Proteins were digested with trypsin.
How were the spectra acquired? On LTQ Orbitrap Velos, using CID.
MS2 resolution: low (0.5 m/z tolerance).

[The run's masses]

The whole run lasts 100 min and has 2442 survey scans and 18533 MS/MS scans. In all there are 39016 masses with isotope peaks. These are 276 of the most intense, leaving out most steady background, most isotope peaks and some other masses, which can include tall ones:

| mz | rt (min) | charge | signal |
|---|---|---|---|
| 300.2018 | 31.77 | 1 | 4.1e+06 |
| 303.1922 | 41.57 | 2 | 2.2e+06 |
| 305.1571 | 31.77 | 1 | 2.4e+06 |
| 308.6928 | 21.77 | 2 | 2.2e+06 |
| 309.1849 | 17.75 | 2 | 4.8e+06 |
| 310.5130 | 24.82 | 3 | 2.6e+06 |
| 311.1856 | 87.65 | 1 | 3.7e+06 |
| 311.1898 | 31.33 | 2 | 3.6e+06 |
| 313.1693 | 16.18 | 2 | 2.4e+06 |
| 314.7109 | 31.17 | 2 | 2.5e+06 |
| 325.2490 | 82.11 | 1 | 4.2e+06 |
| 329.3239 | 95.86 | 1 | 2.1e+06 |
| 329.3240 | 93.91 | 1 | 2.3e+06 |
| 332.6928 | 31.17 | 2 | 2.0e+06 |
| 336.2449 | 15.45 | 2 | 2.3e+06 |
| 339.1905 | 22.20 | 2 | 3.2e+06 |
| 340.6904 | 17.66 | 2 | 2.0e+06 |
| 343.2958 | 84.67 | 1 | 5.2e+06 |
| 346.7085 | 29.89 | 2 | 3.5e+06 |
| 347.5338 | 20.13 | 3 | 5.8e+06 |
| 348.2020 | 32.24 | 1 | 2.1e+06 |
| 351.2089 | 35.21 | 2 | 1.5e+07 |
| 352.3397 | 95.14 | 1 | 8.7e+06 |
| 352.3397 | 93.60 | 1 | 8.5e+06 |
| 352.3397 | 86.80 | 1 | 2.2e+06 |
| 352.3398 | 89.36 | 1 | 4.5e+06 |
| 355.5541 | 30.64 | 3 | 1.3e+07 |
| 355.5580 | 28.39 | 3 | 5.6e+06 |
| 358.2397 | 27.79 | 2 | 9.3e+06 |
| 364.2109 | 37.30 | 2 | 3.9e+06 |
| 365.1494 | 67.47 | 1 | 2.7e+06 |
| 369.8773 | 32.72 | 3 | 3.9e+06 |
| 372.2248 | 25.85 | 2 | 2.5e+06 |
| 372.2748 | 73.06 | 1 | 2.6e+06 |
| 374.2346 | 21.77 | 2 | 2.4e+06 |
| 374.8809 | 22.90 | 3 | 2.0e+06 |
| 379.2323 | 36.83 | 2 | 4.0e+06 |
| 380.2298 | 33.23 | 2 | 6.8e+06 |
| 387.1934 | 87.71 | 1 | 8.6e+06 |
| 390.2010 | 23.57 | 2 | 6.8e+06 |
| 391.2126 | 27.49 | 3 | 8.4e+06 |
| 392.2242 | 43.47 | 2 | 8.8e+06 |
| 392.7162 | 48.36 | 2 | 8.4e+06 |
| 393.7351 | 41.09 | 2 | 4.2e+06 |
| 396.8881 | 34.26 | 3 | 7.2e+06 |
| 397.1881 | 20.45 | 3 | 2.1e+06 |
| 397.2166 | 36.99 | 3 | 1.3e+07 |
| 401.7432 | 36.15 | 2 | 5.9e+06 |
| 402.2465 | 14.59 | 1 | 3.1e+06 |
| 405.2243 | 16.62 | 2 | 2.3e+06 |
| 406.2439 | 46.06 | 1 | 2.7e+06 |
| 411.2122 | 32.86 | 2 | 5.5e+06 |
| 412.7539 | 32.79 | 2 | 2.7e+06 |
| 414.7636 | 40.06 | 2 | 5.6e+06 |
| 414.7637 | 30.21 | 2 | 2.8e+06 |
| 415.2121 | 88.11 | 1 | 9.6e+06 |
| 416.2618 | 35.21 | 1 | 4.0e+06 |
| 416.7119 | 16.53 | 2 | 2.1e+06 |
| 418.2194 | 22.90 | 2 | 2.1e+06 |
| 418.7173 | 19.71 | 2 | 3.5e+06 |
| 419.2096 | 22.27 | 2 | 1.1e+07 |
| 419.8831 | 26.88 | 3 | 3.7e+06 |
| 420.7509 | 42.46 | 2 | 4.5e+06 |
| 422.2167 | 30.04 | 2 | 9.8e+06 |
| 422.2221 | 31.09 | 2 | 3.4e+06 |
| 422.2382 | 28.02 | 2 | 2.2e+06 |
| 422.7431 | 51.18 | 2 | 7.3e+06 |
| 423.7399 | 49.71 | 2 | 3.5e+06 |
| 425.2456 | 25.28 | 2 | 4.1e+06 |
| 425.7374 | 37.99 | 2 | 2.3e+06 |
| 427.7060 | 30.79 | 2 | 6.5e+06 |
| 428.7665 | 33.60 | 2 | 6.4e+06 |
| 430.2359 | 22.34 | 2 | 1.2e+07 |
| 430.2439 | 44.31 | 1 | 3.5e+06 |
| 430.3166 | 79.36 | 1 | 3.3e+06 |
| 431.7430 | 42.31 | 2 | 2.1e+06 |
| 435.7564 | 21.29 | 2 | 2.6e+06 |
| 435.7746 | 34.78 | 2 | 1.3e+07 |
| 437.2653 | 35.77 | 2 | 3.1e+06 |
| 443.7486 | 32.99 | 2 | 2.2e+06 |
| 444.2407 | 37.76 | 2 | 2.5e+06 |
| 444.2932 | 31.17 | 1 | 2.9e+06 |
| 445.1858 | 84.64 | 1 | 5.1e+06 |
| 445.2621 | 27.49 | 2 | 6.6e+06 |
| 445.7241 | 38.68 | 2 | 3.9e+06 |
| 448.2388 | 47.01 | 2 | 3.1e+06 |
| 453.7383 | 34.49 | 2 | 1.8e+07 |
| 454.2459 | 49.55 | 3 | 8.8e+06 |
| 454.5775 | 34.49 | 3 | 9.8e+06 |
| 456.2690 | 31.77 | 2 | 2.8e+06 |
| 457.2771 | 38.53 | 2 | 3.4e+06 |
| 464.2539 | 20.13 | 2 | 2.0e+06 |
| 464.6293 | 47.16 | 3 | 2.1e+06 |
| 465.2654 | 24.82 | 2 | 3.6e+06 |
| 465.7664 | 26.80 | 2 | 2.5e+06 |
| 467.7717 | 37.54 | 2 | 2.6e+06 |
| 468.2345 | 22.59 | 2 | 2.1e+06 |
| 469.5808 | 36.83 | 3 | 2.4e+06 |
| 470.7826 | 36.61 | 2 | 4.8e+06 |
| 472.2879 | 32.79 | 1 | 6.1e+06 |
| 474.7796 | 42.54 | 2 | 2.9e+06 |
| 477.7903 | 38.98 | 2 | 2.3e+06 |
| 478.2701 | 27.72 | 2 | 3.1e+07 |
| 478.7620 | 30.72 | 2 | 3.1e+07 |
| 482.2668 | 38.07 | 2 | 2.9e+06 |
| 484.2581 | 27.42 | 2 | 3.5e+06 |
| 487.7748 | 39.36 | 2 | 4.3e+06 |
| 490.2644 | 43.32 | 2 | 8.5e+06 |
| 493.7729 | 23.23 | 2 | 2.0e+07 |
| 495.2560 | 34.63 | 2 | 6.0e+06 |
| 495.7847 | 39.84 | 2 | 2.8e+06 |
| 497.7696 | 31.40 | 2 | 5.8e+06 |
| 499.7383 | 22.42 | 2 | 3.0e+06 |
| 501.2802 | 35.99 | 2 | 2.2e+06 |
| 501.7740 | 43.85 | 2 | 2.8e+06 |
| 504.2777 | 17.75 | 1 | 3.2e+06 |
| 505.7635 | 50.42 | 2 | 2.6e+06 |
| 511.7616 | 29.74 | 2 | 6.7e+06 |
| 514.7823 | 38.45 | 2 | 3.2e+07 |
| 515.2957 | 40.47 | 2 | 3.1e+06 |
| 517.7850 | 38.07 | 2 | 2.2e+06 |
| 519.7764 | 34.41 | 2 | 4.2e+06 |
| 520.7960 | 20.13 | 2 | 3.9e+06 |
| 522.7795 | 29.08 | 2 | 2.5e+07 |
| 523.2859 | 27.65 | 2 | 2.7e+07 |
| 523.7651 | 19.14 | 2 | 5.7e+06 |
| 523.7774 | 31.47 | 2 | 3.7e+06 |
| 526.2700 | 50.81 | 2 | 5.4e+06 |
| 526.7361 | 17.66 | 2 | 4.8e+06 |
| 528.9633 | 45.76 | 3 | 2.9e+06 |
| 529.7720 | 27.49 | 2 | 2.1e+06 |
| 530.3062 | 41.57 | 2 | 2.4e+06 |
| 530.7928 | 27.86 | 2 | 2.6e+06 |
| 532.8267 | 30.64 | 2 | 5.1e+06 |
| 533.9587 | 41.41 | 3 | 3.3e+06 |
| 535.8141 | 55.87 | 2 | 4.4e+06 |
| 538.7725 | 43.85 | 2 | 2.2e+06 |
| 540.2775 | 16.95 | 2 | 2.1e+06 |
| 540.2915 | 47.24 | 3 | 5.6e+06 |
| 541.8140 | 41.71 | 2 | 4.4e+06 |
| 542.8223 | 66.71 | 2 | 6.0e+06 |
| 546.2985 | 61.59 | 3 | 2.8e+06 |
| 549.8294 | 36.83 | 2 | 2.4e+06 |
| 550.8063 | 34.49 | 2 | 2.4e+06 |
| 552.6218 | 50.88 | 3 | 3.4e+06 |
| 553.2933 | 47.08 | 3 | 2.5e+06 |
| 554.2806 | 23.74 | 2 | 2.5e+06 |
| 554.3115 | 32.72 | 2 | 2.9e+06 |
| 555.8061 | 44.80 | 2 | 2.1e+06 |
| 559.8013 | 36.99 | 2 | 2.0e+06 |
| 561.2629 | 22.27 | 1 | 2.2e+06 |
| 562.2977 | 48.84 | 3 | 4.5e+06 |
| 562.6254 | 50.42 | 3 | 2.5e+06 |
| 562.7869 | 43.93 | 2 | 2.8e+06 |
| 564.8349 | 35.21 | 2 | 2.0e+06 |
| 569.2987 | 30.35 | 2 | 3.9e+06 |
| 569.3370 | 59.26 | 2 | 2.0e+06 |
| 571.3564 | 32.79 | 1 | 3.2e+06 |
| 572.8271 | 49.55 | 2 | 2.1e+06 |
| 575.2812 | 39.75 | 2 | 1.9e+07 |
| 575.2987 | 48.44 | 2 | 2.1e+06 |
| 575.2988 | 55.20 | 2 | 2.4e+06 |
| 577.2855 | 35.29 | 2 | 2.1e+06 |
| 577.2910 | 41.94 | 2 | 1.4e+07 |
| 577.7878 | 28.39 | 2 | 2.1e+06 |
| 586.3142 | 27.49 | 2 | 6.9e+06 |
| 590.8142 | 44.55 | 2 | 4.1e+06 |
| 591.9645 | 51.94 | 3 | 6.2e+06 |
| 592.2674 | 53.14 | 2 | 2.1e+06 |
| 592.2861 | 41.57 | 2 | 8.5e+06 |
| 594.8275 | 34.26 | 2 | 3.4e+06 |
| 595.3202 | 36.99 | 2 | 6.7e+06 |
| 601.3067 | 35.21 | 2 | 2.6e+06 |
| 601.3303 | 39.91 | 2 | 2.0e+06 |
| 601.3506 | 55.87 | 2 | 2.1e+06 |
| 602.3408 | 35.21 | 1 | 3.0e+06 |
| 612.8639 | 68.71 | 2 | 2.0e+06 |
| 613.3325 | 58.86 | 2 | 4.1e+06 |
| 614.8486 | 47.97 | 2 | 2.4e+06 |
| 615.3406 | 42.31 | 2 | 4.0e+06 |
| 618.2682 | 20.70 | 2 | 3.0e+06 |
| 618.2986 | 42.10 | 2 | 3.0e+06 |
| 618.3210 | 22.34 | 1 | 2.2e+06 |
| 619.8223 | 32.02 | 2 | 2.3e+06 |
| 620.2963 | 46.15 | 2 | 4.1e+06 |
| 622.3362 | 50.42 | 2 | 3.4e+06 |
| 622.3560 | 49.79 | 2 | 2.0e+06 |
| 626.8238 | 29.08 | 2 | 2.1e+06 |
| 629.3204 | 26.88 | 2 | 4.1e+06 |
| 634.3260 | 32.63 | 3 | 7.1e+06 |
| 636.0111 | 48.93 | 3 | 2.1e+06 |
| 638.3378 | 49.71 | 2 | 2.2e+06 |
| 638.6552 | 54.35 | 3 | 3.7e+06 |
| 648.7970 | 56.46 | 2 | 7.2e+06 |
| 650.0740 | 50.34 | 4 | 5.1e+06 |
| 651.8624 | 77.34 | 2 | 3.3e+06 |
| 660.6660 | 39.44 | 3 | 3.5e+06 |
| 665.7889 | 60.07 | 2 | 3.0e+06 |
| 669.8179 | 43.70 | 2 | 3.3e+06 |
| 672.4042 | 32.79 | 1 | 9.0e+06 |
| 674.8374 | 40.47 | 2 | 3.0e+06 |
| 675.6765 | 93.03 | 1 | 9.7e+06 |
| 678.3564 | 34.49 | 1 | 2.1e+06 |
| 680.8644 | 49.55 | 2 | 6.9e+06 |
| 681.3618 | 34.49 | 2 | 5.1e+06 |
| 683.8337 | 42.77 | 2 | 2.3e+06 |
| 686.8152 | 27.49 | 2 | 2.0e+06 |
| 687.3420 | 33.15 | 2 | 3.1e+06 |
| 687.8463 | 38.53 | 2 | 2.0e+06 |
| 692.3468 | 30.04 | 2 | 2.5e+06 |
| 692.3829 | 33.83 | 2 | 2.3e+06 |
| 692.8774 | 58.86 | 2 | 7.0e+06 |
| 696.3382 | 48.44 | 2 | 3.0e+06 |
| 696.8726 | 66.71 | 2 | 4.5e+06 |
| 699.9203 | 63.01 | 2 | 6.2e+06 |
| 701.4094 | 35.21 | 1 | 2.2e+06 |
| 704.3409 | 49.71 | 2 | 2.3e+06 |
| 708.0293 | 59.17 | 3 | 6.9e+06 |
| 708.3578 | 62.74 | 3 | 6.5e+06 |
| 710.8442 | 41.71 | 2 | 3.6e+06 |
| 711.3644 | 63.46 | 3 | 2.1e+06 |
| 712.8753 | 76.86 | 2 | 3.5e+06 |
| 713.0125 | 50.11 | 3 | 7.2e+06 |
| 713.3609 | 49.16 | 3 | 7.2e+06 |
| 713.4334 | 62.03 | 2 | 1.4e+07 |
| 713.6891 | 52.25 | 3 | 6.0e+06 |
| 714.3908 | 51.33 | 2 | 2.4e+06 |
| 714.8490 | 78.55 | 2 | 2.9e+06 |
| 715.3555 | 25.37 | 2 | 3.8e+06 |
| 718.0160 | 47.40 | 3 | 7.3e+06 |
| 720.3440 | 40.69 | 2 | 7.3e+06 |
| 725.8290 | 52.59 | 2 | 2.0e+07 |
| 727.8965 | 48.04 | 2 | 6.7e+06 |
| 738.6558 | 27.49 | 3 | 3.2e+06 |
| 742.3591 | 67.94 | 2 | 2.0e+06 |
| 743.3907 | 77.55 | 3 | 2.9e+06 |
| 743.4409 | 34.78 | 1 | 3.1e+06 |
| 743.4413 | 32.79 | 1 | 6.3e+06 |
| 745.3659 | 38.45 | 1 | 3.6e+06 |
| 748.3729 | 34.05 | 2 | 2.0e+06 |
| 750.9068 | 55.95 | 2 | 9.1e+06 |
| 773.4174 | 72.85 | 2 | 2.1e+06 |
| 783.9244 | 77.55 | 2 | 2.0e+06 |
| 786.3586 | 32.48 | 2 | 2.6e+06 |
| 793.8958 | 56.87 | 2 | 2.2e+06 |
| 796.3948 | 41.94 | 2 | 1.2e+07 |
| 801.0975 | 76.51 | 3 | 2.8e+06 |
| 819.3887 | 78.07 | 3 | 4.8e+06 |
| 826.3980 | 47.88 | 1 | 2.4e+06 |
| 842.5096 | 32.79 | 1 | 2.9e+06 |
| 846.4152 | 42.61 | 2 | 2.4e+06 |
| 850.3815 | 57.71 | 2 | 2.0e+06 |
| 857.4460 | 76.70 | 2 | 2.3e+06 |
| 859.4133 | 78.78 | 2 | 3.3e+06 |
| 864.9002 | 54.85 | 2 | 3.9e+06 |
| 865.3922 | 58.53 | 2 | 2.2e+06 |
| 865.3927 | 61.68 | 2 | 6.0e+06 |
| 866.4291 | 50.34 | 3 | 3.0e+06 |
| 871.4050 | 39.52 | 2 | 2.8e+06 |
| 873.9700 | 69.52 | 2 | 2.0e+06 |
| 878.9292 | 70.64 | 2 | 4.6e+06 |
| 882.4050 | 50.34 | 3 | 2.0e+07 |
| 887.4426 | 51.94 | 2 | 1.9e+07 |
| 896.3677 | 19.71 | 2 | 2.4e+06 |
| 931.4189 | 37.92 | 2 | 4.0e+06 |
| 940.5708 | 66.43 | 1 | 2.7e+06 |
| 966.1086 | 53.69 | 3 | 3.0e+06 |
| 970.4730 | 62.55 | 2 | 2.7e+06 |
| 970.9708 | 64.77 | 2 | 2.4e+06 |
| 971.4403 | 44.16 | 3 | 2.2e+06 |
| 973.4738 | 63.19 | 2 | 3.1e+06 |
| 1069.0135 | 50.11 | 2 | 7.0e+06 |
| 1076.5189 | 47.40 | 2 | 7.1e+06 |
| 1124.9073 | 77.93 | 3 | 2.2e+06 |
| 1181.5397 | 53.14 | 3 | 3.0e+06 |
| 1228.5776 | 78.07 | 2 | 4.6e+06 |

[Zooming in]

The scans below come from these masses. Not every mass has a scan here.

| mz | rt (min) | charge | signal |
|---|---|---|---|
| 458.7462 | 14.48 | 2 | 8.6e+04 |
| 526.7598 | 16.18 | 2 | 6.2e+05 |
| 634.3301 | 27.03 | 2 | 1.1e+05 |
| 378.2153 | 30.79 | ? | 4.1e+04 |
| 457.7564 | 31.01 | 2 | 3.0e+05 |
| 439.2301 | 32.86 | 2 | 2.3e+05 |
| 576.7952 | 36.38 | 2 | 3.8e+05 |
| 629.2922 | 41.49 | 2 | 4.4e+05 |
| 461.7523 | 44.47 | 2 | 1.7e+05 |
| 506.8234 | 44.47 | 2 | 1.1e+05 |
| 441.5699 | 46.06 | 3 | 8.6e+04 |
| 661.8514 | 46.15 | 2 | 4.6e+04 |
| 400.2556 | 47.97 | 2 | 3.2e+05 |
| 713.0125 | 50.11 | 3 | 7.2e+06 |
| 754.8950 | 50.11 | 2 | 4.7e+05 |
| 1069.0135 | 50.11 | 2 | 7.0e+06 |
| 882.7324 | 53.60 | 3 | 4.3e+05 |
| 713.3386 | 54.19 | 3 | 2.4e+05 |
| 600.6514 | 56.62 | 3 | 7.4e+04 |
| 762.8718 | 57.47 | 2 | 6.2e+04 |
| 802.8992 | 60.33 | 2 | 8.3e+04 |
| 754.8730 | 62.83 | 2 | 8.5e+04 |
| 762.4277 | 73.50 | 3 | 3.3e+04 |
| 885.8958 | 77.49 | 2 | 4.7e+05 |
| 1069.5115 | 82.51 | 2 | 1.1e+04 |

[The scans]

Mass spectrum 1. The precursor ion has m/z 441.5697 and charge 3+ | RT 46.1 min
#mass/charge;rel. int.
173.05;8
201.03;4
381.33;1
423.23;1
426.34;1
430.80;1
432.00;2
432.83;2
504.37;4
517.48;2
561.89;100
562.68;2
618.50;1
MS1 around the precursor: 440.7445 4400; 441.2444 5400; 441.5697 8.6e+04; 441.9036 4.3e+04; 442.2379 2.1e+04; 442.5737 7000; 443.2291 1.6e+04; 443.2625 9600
Proposed peptide: SIDFVSEKLER
Estimated confidence: near certain, 99%
Fragment assignments: a2 at 173.05; b2 at 201.03; y8(2+) at 504.37; y9(2+) at 561.89

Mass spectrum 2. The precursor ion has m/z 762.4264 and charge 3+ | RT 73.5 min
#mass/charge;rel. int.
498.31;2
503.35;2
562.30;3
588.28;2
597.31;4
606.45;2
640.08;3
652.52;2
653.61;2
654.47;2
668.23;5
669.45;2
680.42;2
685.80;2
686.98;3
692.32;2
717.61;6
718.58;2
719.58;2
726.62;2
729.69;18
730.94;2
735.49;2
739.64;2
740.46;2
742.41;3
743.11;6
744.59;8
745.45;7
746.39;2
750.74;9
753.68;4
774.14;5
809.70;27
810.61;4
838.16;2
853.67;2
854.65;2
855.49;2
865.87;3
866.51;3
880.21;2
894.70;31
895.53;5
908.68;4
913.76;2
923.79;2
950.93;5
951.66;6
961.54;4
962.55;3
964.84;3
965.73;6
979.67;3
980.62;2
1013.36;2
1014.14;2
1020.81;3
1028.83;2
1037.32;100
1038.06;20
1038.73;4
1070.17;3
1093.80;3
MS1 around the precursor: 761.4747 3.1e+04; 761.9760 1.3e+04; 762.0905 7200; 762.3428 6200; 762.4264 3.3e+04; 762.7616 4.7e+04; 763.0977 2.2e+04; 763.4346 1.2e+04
Proposed peptide: VLN[Deamidated]GLGIAIVSTSAGVITDKEAR
Estimated confidence: near certain, 98%
Fragment assignments: y14(2+) at 717.61; y22(3+) at 729.69; y15(2+) at 774.14; y16(2+) at 809.70; y18(2+) at 894.70; b10 at 951.66; y20(2+) at 979.67; y21(2+) at 1037.32; b11 at 1038.73; y22(2+) at 1093.80

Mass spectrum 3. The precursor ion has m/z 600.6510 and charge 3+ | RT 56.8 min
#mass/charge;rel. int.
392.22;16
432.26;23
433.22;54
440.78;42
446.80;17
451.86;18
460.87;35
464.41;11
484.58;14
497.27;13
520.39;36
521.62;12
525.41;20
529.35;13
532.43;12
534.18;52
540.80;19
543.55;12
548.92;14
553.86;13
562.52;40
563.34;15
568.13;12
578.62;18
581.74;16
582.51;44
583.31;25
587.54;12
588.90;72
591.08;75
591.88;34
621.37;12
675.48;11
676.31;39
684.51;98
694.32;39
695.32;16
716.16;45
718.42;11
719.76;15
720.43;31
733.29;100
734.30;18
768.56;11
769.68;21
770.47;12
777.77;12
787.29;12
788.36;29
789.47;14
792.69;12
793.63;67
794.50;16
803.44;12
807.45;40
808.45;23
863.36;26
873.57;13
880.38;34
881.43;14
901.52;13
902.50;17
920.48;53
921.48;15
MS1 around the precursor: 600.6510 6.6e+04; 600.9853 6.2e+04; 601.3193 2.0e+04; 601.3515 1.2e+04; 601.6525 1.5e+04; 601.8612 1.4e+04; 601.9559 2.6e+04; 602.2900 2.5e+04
Proposed peptide: VTGHILVSLFGNEGNSR
Estimated confidence: near certain, 99%
Fragment assignments: y4 at 433.22; y8(2+) at 440.78; b9(2+) at 460.87; y9(2+) at 497.27; b10(2+) or y15(3+) at 534.18; y10(2+) at 540.80; b6 at 621.37; y6 at 676.31; b13(2+) at 684.51; b7 at 720.43; y7 at 733.29; y7+i at 734.30; b8 at 807.45; b8+i at 808.45; y8 at 880.38; y8+i at 881.43; b9-H2O at 902.50; b9 at 920.48; b9+i at 921.48

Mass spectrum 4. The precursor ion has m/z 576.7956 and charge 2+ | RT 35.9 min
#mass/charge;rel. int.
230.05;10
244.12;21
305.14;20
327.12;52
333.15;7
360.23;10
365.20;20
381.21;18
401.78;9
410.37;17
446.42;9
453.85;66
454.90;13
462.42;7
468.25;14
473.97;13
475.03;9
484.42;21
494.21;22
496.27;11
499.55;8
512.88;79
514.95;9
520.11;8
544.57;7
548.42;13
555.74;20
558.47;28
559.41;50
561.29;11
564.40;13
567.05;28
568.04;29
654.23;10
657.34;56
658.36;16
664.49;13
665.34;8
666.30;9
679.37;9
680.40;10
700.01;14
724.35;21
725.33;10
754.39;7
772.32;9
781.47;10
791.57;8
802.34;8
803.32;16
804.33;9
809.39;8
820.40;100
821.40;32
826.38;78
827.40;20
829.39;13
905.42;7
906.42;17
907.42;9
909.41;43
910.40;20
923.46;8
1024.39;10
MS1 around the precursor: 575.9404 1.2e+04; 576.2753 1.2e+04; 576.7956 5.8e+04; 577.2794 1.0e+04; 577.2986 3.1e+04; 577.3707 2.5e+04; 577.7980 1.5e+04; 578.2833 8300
Proposed peptide: GAGFYYLHPK
Estimated confidence: near certain, 99%
Fragment assignments: y2 at 244.12; a4 at 305.14; b4 at 333.15; y3 at 381.21; y7(2+) at 484.42; y4 at 494.21; b5 at 496.27; y8(2+) at 512.88; y9(2+) at 548.42; precursor-H2O(2+) at 568.04; y5 at 657.34; y5+i at 658.36; b7-H2O at 754.39; b7 at 772.32; y6-H2O at 802.34; y6 at 820.40; y6+i at 821.40; b8 at 909.41; b8+i at 910.40; y8 at 1024.39

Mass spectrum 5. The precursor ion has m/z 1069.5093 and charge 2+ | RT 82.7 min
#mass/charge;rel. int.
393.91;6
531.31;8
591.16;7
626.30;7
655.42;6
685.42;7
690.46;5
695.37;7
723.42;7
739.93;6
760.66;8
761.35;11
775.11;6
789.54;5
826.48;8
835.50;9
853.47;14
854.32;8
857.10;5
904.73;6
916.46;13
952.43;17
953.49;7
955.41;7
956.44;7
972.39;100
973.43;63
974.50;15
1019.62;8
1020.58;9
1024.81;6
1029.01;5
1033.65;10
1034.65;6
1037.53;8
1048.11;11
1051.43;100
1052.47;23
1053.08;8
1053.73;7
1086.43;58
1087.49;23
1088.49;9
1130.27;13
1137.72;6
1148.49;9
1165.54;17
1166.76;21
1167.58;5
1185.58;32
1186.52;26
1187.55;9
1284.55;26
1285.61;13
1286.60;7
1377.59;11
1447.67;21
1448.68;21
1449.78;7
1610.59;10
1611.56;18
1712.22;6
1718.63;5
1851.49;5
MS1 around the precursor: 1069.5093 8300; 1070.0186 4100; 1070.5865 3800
Proposed peptide: VPAGTTYYVVNPDN[Deamidated]DENLR
Estimated confidence: toss-up, 50%
Next best: VPAGTTYYVVNPDNDENLR as its M+1 isotope - toss-up, 40%; VPAGTTYYVVNPDNDEN[Deamidated]LR - long shot, 10%
Fragment assignments (first sequence): y4 at 531.31; b7 at 690.46; y6 at 761.35; b8-H2O at 835.50; b8 at 853.47; b8+i at 854.32; y14(2+) at 857.10; b9 at 952.43; b9+i at 953.49; y8-H2O at 955.41; y8-NH3 at 956.44; y8 at 973.43; y8+i at 974.50; b10-H2O at 1033.65; b10-H2O+i at 1034.65; b10 at 1051.43; b10+i at 1052.47; y9 at 1087.49; y9+i at 1088.49; b11-NH3 at 1148.49; b11 at 1165.54; y10 at 1186.52; y10+i at 1187.55; y11 at 1285.61; y11+i at 1286.60; b13 at 1377.59; y12 at 1448.68; y12+i at 1449.78; b16-H2O at 1718.63

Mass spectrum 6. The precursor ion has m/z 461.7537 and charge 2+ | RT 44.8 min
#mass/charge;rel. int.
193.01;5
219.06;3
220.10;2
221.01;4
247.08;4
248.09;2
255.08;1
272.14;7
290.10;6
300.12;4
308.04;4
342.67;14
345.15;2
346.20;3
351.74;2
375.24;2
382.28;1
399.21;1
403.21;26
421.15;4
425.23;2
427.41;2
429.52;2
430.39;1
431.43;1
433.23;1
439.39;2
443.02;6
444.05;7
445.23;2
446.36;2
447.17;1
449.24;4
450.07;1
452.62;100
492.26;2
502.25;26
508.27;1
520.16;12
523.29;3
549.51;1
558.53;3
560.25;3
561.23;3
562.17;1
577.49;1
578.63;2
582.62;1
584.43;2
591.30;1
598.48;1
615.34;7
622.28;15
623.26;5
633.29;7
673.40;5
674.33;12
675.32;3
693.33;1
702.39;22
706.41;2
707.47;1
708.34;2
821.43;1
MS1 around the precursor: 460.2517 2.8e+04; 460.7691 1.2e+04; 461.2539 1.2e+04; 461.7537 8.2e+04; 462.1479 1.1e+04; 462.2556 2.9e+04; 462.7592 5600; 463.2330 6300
Proposed peptide: GYSLVLDR
Estimated confidence: near certain, 99%
Fragment assignments: a2 at 193.01; b2 at 221.01; y2-H2O at 272.14; b3 at 308.04; y6-H2O(2+) at 342.67; y6(2+) at 351.74; y3 at 403.21; b4 at 421.15; precursor-H2O(2+) at 452.62; a5 at 492.26; y4 at 502.25; b5 at 520.16; b6 at 633.29; y6 at 702.39

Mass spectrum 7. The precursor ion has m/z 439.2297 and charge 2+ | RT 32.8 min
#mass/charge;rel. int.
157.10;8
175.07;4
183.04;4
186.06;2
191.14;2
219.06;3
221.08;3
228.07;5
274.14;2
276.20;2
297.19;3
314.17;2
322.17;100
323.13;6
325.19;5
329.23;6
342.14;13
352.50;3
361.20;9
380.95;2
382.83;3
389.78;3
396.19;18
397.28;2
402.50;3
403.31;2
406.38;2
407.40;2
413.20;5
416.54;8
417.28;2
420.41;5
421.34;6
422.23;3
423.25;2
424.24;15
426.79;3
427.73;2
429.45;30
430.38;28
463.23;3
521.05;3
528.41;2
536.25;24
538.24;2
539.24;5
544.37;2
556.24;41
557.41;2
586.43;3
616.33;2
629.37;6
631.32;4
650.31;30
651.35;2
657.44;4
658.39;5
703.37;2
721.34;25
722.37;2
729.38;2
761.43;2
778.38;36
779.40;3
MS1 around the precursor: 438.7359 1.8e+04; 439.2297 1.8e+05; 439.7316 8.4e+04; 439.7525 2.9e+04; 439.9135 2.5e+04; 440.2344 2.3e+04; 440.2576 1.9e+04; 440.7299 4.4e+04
Proposed peptide: VGANVDFR
Estimated confidence: near certain, 98%
Fragment assignments: y1 at 175.07; b3 at 228.07; a4 at 314.17; y2 at 322.17; b4-NH3 at 325.19; b4 at 342.14; y6(2+) at 361.20; a5 at 413.20; b5-NH3 at 424.24; y4 at 536.25; b6-H2O at 538.24; b6-NH3 at 539.24; b6 at 556.24; b6+i at 557.41; y5 at 650.31; y5+i at 651.35; y6 at 721.34; y6+i at 722.37; y7 at 778.38; y7+i at 779.40

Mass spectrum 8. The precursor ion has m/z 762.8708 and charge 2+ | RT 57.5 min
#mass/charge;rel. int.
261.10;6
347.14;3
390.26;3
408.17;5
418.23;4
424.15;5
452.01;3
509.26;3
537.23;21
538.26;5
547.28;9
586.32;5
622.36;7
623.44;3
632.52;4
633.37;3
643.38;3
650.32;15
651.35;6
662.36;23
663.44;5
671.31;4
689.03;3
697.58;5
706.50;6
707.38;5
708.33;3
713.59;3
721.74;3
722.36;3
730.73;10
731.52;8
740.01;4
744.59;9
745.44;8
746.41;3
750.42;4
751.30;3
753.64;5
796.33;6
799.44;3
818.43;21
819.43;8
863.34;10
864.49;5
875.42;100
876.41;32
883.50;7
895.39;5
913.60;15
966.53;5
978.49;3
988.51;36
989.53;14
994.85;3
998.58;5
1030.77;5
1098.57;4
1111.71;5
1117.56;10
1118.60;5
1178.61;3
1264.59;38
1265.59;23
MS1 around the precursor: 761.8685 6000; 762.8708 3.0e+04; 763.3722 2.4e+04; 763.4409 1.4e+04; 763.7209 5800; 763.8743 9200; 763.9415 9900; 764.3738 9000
Proposed peptide: IM[Oxidation]FEIGGVDEATAR
Estimated confidence: near certain, 99%
Fragment assignments: b2 at 261.10; y3 at 347.14; b3-H2O at 390.26; b3 at 408.17; y4 at 418.23; a4 at 509.26; b4 at 537.23; b4+i at 538.26; y5 at 547.28; a5 at 622.36; b5 at 650.32; b5+i at 651.35; y6 at 662.36; y6+i at 663.44; y13(2+) at 706.50; b6 at 707.38; b6+i at 708.33; y8 at 818.43; y8+i at 819.43; b8 at 863.34; b8+i at 864.49; y9 at 875.42; y9+i at 876.41; b9 at 978.49; y10 at 988.51; y10+i at 989.53; y11 at 1117.56; y11+i at 1118.60; b11 at 1178.61; y12 at 1264.59; y12+i at 1265.59

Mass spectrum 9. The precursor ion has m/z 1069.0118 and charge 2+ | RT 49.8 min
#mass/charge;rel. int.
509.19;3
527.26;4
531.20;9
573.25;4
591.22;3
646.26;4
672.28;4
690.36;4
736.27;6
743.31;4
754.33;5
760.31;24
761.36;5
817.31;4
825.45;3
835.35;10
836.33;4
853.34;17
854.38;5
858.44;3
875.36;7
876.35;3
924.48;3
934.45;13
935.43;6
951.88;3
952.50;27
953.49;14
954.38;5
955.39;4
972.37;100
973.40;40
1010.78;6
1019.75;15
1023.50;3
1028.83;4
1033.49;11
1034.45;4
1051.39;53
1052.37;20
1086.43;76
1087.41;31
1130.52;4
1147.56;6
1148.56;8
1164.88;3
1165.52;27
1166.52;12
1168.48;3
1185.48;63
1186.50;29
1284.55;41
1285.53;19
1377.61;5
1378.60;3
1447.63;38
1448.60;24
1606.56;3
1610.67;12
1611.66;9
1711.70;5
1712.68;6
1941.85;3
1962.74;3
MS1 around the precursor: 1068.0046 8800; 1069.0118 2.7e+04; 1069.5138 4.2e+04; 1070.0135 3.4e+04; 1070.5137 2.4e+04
Proposed peptide: VPAGTTYYVVNPDNDENLR
Estimated confidence: near certain, 99%
Fragment assignments: b6-H2O at 509.19; b6 at 527.26; y4 at 531.20; y5 at 646.26; b7-H2O at 672.28; b7 at 690.36; y6-NH3 at 743.31; y6 at 760.31; y6+i at 761.36; a8 at 825.45; b8-H2O at 835.35; b8 at 853.34; b8+i at 854.38; y7-NH3 at 858.44; y7 at 875.36; y7+i at 876.35; a9 at 924.48; b9-H2O at 934.45; b9 at 952.50; b9+i at 953.49; y8 at 972.37; y8+i at 973.40; y18(2+) at 1019.75; a10 at 1023.50; b10-H2O at 1033.49; b10-H2O+i at 1034.45; b10 at 1051.39; b10+i at 1052.37; y9 at 1086.43; y9+i at 1087.41; b11-H2O at 1147.56; b11-NH3 at 1148.56; b11 at 1165.52; b11+i at 1166.52; y10-NH3 at 1168.48; y10 at 1185.48; y10+i at 1186.50; y11 at 1284.55; y11+i at 1285.53; b13 at 1377.61; b13+i at 1378.60; y12 at 1447.63; y12+i at 1448.60; b15 at 1606.56; y13 at 1610.67; y13+i at 1611.66; y14 at 1711.70; y14+i at 1712.68; b18 at 1962.74

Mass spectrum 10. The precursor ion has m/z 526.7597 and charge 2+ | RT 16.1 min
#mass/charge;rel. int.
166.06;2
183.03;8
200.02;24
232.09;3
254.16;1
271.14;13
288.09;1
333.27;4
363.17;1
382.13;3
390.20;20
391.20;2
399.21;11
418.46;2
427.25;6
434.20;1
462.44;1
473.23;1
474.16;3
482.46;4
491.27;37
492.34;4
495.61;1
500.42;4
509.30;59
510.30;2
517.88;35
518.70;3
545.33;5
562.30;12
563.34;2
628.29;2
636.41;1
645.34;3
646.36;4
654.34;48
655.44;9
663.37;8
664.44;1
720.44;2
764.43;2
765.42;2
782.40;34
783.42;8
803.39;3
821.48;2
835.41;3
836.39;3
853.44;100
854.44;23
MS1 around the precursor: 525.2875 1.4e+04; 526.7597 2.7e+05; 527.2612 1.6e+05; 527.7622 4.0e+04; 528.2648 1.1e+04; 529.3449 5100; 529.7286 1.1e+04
Proposed peptide: AQAQYTGTGR
Estimated confidence: near certain, 99%
Fragment assignments: b2-NH3 at 183.03; b2 at 200.02; y2 at 232.09; b3-NH3 at 254.16; b3 at 271.14; y3 at 333.27; b4-NH3 at 382.13; y4 at 390.20; y4+i at 391.20; b4 at 399.21; y8(2+) at 427.25; y5-H2O at 473.23; y5-NH3 at 474.16; y5 at 491.27; y5+i at 492.34; precursor-H2O(2+) at 517.88; b5-NH3 at 545.33; b5 at 562.30; b5+i at 563.34; b6-H2O at 645.34; b6-NH3 at 646.36; y6 at 654.34; y6+i at 655.44; b6 at 663.37; b6+i at 664.44; y7-H2O at 764.43; y7-NH3 at 765.42; y7 at 782.40; y7+i at 783.42; b8-H2O at 803.39; b8 at 821.48; y8-H2O at 835.41; y8-NH3 at 836.39; y8 at 853.44; y8+i at 854.44

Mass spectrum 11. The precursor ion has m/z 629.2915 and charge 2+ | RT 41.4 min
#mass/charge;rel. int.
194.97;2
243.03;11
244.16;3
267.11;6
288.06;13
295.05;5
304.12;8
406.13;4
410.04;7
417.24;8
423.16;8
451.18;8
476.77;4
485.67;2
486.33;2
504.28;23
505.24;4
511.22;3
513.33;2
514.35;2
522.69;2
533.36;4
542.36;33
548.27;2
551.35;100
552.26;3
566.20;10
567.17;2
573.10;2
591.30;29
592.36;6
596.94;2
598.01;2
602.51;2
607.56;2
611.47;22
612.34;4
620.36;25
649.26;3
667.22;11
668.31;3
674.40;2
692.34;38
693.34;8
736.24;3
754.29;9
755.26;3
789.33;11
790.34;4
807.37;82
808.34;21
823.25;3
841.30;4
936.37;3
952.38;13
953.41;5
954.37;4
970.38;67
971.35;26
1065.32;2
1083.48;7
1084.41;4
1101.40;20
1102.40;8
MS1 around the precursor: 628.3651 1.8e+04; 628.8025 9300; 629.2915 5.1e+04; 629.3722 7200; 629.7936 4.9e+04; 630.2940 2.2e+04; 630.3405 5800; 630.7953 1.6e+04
Proposed peptide: GVMYDTSSIER
Estimated confidence: near certain, 99%
Fragment assignments: b3 at 288.06; y2 at 304.12; y3 at 417.24; a4 at 423.16; b4 at 451.18; y8(2+) at 485.67; y4 at 504.28; y4+i at 505.24; y9-H2O(2+) at 542.36; b5-H2O at 548.27; y9(2+) at 551.35; b5 at 566.20; b5+i at 567.17; y5 at 591.30; y5+i at 592.36; precursor-H2O(2+) at 620.36; b6-H2O at 649.26; b6 at 667.22; b6+i at 668.31; y6-H2O at 674.40; y6 at 692.34; y6+i at 693.34; b7-H2O at 736.24; b7 at 754.29; b7+i at 755.26; y7-H2O at 789.33; y7 at 807.37; y7+i at 808.34; b8-H2O at 823.25; b8 at 841.30; b9-H2O at 936.37; y8-H2O at 952.38; b9 at 954.37; y8 at 970.38; y8+i at 971.35; y9 at 1101.40; y9+i at 1102.40

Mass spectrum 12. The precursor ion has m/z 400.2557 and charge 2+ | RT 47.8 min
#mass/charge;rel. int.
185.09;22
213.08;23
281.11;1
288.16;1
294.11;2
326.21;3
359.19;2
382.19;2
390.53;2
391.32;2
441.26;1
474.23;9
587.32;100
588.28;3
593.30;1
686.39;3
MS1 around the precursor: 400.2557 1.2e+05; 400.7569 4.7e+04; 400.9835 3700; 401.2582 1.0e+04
Proposed peptide: LVLDAIR
Estimated confidence: near certain, 98%
Fragment assignments: a2 at 185.09; b2 at 213.08; y2 at 288.16; b3 at 326.21; y3 at 359.19; b4 at 441.26; y4 at 474.23; y5 at 587.32; y5+i at 588.28; y6 at 686.39

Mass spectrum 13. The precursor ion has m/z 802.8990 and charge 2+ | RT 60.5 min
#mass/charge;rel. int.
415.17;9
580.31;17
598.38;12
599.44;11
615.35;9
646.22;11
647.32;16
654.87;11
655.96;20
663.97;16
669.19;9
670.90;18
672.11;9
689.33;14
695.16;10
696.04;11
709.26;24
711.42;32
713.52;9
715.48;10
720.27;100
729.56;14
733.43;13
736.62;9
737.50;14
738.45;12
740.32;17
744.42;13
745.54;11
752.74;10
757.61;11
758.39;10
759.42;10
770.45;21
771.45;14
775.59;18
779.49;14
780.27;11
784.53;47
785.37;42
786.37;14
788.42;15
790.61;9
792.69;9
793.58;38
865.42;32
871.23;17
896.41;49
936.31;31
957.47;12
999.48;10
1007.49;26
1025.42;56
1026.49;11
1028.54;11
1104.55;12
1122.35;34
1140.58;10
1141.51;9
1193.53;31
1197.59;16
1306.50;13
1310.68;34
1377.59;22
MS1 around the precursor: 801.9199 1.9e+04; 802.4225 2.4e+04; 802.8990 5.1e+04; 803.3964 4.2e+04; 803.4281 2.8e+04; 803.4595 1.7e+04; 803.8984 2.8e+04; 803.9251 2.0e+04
Proposed peptide: VQALADAAREN[Deamidated]GLEF
Estimated confidence: very likely, 90%
Fragment assignments: y5 or b6-H2O at 580.31; b6 at 598.38; b7 at 669.19; y13(2+) at 689.33; y6 at 709.26; b14(2+) at 720.27; b8 at 740.32; precursor-H2O(2+) at 793.58; y7 at 865.42; b9 at 896.41; y8 at 936.31; y9 or b10-H2O at 1007.49; b10 at 1025.42; b10+i at 1026.49; y10 at 1122.35; b11 at 1140.58; b11+i at 1141.51; y11 at 1193.53; b12 at 1197.59; y12 at 1306.50; b13 at 1310.68; y13 at 1377.59

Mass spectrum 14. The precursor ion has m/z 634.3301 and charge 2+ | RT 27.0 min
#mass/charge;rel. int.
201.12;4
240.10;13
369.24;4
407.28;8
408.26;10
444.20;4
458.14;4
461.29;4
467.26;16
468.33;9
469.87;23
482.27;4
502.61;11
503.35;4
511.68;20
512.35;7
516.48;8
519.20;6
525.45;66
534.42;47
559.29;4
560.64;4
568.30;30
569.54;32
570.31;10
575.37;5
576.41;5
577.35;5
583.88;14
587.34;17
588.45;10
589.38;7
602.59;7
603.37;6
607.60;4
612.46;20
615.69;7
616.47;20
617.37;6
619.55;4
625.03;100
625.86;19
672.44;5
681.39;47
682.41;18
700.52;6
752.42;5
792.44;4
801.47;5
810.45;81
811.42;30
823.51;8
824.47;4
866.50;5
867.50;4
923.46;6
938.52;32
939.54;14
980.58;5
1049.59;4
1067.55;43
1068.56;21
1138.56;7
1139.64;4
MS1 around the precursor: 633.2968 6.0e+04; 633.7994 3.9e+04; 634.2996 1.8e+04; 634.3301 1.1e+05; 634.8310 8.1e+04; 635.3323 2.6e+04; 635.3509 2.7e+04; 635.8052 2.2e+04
Proposed peptide: TVEKELTYER
Estimated confidence: near certain, 99%
Fragment assignments: b2 at 201.12; y3 at 467.26; y7(2+) at 469.87; y8-H2O(2+) at 525.45; y8(2+) at 534.42; y4 at 568.30; y9(2+) at 583.88; b5 at 587.34; precursor-H2O(2+) at 625.03; a6 at 672.44; y5 at 681.39; b6 at 700.52; y6-H2O at 792.44; b7 at 801.47; y6 at 810.45; y6+i at 811.42; y7 at 938.52; y7+i at 939.54; y8-H2O at 1049.59; y8 at 1067.55; y8+i at 1068.56

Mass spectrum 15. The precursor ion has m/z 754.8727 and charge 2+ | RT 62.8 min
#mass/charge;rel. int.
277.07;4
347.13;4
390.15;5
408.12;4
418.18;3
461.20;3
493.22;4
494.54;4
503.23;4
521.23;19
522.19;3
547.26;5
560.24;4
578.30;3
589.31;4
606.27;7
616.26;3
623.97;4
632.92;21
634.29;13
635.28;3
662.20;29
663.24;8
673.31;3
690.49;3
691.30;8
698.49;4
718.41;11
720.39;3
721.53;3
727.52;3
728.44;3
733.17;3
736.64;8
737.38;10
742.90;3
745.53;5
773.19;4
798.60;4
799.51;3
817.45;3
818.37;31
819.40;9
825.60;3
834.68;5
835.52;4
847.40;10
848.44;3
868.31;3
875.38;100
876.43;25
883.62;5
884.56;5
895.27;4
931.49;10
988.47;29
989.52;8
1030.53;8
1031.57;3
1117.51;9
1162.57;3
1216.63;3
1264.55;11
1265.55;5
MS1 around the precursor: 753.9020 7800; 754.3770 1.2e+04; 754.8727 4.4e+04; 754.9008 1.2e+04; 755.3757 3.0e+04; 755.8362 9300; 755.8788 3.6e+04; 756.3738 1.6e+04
Compared with scan 8, this peptide measures about 16.00 Da lighter. Shared peaks include scan 8's y4, y5, y6, y8, y9, y10, y11 and y12. Moved by the same mass: scan 8's b4 to 521.23, b5 to 634.29, b6 to 691.30, b8 to 847.40, b11 to 1162.57.
Proposed peptide: IMFEIGGVDEATAR
Estimated confidence: near certain, 99%
Fragment assignments: y3 at 347.13; y4 at 418.18; a4 at 493.22; b4-H2O at 503.23; b4 at 521.23; b4+i at 522.19; y5 at 547.26; a5 at 606.27; b5-H2O at 616.26; y12(2+) at 632.92; b5 at 634.29; b5+i at 635.28; y6 at 662.20; b6-H2O at 673.31; b6 at 691.30; a7 at 720.39; y8 at 818.37; y8+i at 819.40; b8 at 847.40; b8+i at 848.44; y9 at 875.38; y9+i at 876.43; y10 at 988.47; y10+i at 989.52; y11 at 1117.51; b11 at 1162.57; y12 at 1264.55; y12+i at 1265.55

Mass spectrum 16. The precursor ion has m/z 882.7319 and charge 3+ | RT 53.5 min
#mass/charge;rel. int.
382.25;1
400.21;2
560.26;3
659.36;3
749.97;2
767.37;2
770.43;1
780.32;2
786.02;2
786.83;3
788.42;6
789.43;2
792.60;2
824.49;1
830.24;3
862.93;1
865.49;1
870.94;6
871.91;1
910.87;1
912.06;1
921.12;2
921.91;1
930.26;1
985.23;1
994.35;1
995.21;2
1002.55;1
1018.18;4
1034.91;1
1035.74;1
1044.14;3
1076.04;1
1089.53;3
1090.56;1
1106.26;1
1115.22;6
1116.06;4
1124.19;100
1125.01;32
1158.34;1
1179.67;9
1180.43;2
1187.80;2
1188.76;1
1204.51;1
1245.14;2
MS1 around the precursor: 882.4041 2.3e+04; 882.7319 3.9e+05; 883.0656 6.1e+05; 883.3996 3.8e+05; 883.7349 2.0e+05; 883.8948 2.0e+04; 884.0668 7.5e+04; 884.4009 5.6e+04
Proposed peptide: GTLQPDNTHSDEFDSDVEVGDLQK
Estimated confidence: very likely, 90%
Fragment assignments: b4 at 400.21; y5 at 560.26; y6 at 659.36; y20(3+) at 749.97; y7 at 788.42; y22(3+) at 830.24; y18(2+) at 1018.18; b19(2+) at 1044.14; y10 at 1089.53; y10+i at 1090.56; y20(2+) at 1124.19; y21-NH3(2+) at 1179.67

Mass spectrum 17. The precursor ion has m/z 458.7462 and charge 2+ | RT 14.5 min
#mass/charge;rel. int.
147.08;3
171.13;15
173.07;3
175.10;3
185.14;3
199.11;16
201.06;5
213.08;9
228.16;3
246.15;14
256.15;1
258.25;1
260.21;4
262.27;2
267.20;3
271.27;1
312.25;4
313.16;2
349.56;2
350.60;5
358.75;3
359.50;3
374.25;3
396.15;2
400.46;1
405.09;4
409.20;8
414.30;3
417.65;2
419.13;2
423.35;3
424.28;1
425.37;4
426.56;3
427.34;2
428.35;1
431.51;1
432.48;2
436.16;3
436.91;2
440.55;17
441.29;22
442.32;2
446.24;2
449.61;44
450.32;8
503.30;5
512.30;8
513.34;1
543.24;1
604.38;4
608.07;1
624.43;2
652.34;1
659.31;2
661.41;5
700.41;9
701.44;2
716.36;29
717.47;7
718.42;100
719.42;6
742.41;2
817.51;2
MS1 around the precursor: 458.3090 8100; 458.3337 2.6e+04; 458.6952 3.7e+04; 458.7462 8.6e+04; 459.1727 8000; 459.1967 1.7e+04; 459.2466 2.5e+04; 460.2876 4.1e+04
Proposed peptide: VVGGTEAQR
Estimated confidence: near certain, 99%
Fragment assignments: a2 at 171.13; y1 at 175.10; b2 at 199.11; a3 at 228.16; y3 at 374.25; y8(2+) at 409.20; b5 at 414.30; precursor-H2O(2+) at 449.61; y4 at 503.30; y5 at 604.38; y6 at 661.41; y7-H2O at 700.41; y7 at 718.42; y7+i at 719.42; y8 at 817.51

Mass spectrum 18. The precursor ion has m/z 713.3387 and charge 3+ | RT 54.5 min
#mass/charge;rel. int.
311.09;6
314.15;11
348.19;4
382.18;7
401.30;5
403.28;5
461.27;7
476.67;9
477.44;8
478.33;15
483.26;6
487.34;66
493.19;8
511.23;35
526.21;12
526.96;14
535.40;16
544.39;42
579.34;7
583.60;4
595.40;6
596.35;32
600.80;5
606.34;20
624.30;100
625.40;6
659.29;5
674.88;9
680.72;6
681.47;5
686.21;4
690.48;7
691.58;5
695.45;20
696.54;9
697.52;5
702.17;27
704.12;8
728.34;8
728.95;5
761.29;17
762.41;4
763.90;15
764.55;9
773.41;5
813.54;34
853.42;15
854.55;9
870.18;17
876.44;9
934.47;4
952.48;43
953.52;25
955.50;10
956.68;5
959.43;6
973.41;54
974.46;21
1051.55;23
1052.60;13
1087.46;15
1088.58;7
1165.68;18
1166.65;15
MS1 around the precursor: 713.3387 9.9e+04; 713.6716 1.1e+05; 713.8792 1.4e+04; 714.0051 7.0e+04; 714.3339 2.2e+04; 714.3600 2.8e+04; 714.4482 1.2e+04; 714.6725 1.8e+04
Relative to scan 9, this peptide measures about 0.99 Da heavier. Shared peaks include scan 9's b7, b8, b9, b10 and b11.
Proposed peptide: VPAGTTYYVVNPDNDEN[Deamidated]LR
Estimated confidence: likely, 70%
Next best: VPAGTTYYVVNPDN[Deamidated]DENLR - long shot, 25%
The site of the modification is ambiguous.
Fragment assignments (first sequence): y3 at 403.28; b9(2+) at 476.67; y8(2+) at 487.34; b10(2+) at 526.21; y9-H2O(2+) at 535.40; y9(2+) at 544.39; b7 at 690.48; y6 at 761.29; y6+i at 762.41; b8 at 853.42; b8+i at 854.55; y7 at 876.44; b9-H2O at 934.47; b9 at 952.48; b9+i at 953.52; y8-H2O at 955.50; y8-H2O+i at 956.68; y8 at 973.41; y8+i at 974.46; b10 at 1051.55; b10+i at 1052.60; y9 at 1087.46; y9+i at 1088.58; b11 at 1165.68; b11+i at 1166.65

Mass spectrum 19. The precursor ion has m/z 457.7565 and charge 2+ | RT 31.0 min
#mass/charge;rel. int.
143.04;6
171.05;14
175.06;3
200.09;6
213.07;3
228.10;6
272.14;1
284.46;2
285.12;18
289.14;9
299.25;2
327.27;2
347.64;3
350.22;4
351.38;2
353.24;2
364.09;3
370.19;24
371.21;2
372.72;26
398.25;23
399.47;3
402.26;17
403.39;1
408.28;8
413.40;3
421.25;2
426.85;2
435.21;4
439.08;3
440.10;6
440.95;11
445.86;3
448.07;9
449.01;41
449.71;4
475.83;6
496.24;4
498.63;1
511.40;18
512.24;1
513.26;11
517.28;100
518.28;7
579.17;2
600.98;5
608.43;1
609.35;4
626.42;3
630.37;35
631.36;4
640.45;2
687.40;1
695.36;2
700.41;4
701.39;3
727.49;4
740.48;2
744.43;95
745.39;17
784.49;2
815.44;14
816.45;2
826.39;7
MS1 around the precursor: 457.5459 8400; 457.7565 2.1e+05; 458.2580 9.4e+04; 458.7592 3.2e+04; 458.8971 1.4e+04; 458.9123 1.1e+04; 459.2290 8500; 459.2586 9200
Proposed peptide: VANIDINR
Estimated confidence: near certain, 99%
Fragment assignments: a2 at 143.04; b2 at 171.05; y1 at 175.06; b3 at 285.12; y2 at 289.14; y6(2+) at 372.72; b4 at 398.25; y3 at 402.26; y3+i at 403.39; y7(2+) at 408.28; precursor-H2O(2+) at 449.01; b5-NH3 at 496.24; b5 at 513.26; y4 at 517.28; y4+i at 518.28; b6-NH3 at 609.35; b6 at 626.42; y5 at 630.37; y5+i at 631.36; y6 at 744.43; y6+i at 745.39; y7 at 815.44; y7+i at 816.45

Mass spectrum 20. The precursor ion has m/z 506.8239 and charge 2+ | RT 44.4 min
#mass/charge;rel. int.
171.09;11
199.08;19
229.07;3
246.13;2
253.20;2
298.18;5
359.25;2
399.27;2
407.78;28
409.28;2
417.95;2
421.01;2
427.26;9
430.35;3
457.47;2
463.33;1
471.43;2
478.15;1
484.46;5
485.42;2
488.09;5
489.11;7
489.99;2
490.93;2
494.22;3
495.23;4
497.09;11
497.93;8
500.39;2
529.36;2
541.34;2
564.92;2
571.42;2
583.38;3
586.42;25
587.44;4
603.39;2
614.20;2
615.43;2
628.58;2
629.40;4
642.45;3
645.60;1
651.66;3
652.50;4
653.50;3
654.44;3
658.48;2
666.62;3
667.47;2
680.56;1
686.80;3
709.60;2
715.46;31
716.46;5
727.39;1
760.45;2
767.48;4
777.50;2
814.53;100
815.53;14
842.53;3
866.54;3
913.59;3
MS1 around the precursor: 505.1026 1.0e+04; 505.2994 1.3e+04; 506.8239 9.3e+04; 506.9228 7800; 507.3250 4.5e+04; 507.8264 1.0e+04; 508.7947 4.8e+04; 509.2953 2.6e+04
Proposed peptide: VVVEGVAIVK
Estimated confidence: near certain, 99%
Fragment assignments: a2 at 171.09; b2 at 199.08; b3 at 298.18; y3 at 359.25; y8(2+) at 407.78; b4 at 427.26; y4 at 430.35; y9(2+) at 457.47; y5 at 529.36; b6 at 583.38; y6 at 586.42; y6+i at 587.44; b7 at 654.44; y7 at 715.46; y7+i at 716.46; b8 at 767.48; y8 at 814.53; y8+i at 815.53; b9 at 866.54; y9 at 913.59

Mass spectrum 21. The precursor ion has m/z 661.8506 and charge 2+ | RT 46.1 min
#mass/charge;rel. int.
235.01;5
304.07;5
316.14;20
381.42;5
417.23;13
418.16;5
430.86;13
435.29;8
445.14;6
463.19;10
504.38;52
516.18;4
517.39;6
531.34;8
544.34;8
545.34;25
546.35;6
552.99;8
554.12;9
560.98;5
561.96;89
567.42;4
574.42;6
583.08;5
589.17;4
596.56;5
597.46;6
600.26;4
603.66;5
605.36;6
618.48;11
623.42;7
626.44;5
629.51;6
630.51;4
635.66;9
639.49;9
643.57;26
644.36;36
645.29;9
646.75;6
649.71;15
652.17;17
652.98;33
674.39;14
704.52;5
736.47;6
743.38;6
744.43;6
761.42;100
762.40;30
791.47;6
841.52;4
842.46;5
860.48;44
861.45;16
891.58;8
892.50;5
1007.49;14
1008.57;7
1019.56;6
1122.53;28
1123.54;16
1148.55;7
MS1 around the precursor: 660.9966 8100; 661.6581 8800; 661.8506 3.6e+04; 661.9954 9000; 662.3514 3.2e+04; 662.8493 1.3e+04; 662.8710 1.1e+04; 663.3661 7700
Proposed peptide: SIDFVSEKLER
Estimated confidence: near certain, 99%
Fragment assignments: y2 at 304.07; b3 at 316.14; y3 at 417.23; y3+i at 418.16; y7(2+) at 430.86; a4 at 435.29; b4-H2O at 445.14; b4 at 463.19; y8(2+) at 504.38; b5-H2O at 544.34; y4 at 545.34; y4+i at 546.35; y9(2+) at 561.96; y10(2+) at 618.48; precursor-H2O(2+) at 652.98; y5 at 674.39; y6-H2O at 743.38; y6-NH3 at 744.43; y6 at 761.42; y6+i at 762.40; y7-H2O at 842.46; y7 at 860.48; y7+i at 861.45; y8 at 1007.49; y8+i at 1008.57; b9 at 1019.56; y9 at 1122.53; y9+i at 1123.54; b10 at 1148.55

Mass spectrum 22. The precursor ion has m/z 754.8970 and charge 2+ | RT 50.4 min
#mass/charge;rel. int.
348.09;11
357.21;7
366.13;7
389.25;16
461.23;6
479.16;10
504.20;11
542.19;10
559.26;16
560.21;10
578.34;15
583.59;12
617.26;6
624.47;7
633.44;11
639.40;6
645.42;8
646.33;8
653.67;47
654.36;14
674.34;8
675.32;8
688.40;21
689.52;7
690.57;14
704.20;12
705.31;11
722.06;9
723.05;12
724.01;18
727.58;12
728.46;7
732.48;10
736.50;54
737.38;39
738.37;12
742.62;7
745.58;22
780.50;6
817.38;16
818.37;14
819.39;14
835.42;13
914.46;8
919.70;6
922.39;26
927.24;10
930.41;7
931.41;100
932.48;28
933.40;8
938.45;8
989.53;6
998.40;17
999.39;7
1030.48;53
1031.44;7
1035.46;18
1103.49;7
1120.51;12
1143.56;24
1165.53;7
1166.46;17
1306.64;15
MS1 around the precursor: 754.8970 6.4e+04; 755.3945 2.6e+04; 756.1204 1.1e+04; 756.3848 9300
Proposed peptide: TTYLVNEEGIIEK
Estimated confidence: toss-up, 50%
Next best: TTYLVNEEGLIEK - toss-up, 50%
Mass alone cannot separate the I and L versions.
Fragment assignments (first sequence): b3-H2O at 348.09; b3 at 366.13; y3 at 389.25; b4-H2O at 461.23; b4 at 479.16; y5-NH3 at 542.19; y5 at 559.26; b5 at 578.34; y11(2+) at 653.67; b6-H2O at 674.34; y6 at 688.40; y6+i at 689.52; y7 at 817.38; y8-NH3 at 914.46; a8 at 922.39; y8 at 931.41; y8+i at 932.48; b9-H2O at 989.53; y9 at 1030.48; y9+i at 1031.44; b10-NH3 at 1103.49; b10 at 1120.51; y10 at 1143.56; y11 at 1306.64

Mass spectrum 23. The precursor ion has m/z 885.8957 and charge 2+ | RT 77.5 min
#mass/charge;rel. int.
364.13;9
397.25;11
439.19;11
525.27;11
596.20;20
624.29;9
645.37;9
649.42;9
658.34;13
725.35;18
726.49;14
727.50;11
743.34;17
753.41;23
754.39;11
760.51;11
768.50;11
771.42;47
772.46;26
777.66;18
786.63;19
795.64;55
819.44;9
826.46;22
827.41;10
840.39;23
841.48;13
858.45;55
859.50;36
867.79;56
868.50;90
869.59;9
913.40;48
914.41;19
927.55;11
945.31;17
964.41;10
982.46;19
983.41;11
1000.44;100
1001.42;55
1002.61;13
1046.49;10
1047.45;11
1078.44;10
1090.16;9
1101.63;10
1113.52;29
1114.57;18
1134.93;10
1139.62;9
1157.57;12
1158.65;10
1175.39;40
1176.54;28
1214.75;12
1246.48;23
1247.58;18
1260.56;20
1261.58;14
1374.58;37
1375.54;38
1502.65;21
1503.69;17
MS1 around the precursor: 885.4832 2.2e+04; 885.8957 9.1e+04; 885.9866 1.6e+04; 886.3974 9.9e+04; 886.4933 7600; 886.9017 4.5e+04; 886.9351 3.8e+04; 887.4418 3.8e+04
Proposed peptide: FESFFLSSTEAQQSY
Estimated confidence: near certain, 99%
Fragment assignments: b3 at 364.13; y3 at 397.25; y4 at 525.27; y5 at 596.20; b5 at 658.34; y6 at 725.35; a6 at 743.34; b6-H2O at 753.41; b6-H2O+i at 754.39; b6 at 771.42; b6+i at 772.46; y7 at 826.46; y7+i at 827.41; b7-H2O at 840.39; b7-H2O+i at 841.48; b7 at 858.45; b7+i at 859.50; y8 at 913.40; y8+i at 914.41; b8 at 945.31; y9 at 1000.44; y9+i at 1001.42; b9 at 1046.49; y10 at 1113.52; y10+i at 1114.57; b10-H2O at 1157.57; b10-H2O+i at 1158.65; b10 at 1175.39; b10+i at 1176.54; b11 at 1246.48; b11+i at 1247.58; y11 at 1260.56; y11+i at 1261.58; b12 at 1374.58; b12+i at 1375.54; b13 at 1502.65; b13+i at 1503.69

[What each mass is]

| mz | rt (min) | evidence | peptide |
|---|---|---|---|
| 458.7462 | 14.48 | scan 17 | VVGGTEAQR |
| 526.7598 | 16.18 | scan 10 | AQAQYTGTGR |
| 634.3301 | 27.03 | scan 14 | TVEKELTYER |
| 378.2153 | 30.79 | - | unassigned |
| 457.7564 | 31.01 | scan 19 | VANIDINR |
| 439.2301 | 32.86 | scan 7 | VGANVDFR |
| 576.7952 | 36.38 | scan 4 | GAGFYYLHPK |
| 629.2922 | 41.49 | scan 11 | GVMYDTSSIER |
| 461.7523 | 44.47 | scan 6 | GYSLVLDR |
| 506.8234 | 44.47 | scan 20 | VVVEGVAIVK |
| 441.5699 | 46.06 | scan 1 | SIDFVSEKLER |
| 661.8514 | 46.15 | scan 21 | SIDFVSEKLER |
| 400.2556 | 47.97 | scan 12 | LVLDAIR |
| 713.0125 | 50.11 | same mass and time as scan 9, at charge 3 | VPAGTTYYVVNPDNDENLR |
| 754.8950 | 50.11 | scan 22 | TTYLVNEEGIIEK (I or L uncertain) |
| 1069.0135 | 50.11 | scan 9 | VPAGTTYYVVNPDNDENLR |
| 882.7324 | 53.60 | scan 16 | GTLQPDNTHSDEFDSDVEVGDLQK |
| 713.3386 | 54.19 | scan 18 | VPAGTTYYVVNPDNDEN[Deamidated]LR (site uncertain) |
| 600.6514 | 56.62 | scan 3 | VTGHILVSLFGNEGNSR |
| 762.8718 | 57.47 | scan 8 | IM[Oxidation]FEIGGVDEATAR |
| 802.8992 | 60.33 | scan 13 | VQALADAAREN[Deamidated]GLEF |
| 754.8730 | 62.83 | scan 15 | IMFEIGGVDEATAR |
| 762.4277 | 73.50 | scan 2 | VLN[Deamidated]GLGIAIVSTSAGVITDKEAR |
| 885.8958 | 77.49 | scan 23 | FESFFLSSTEAQQSY |
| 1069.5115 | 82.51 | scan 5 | VPAGTTYYVVNPDN[Deamidated]DENLR (modification uncertain) |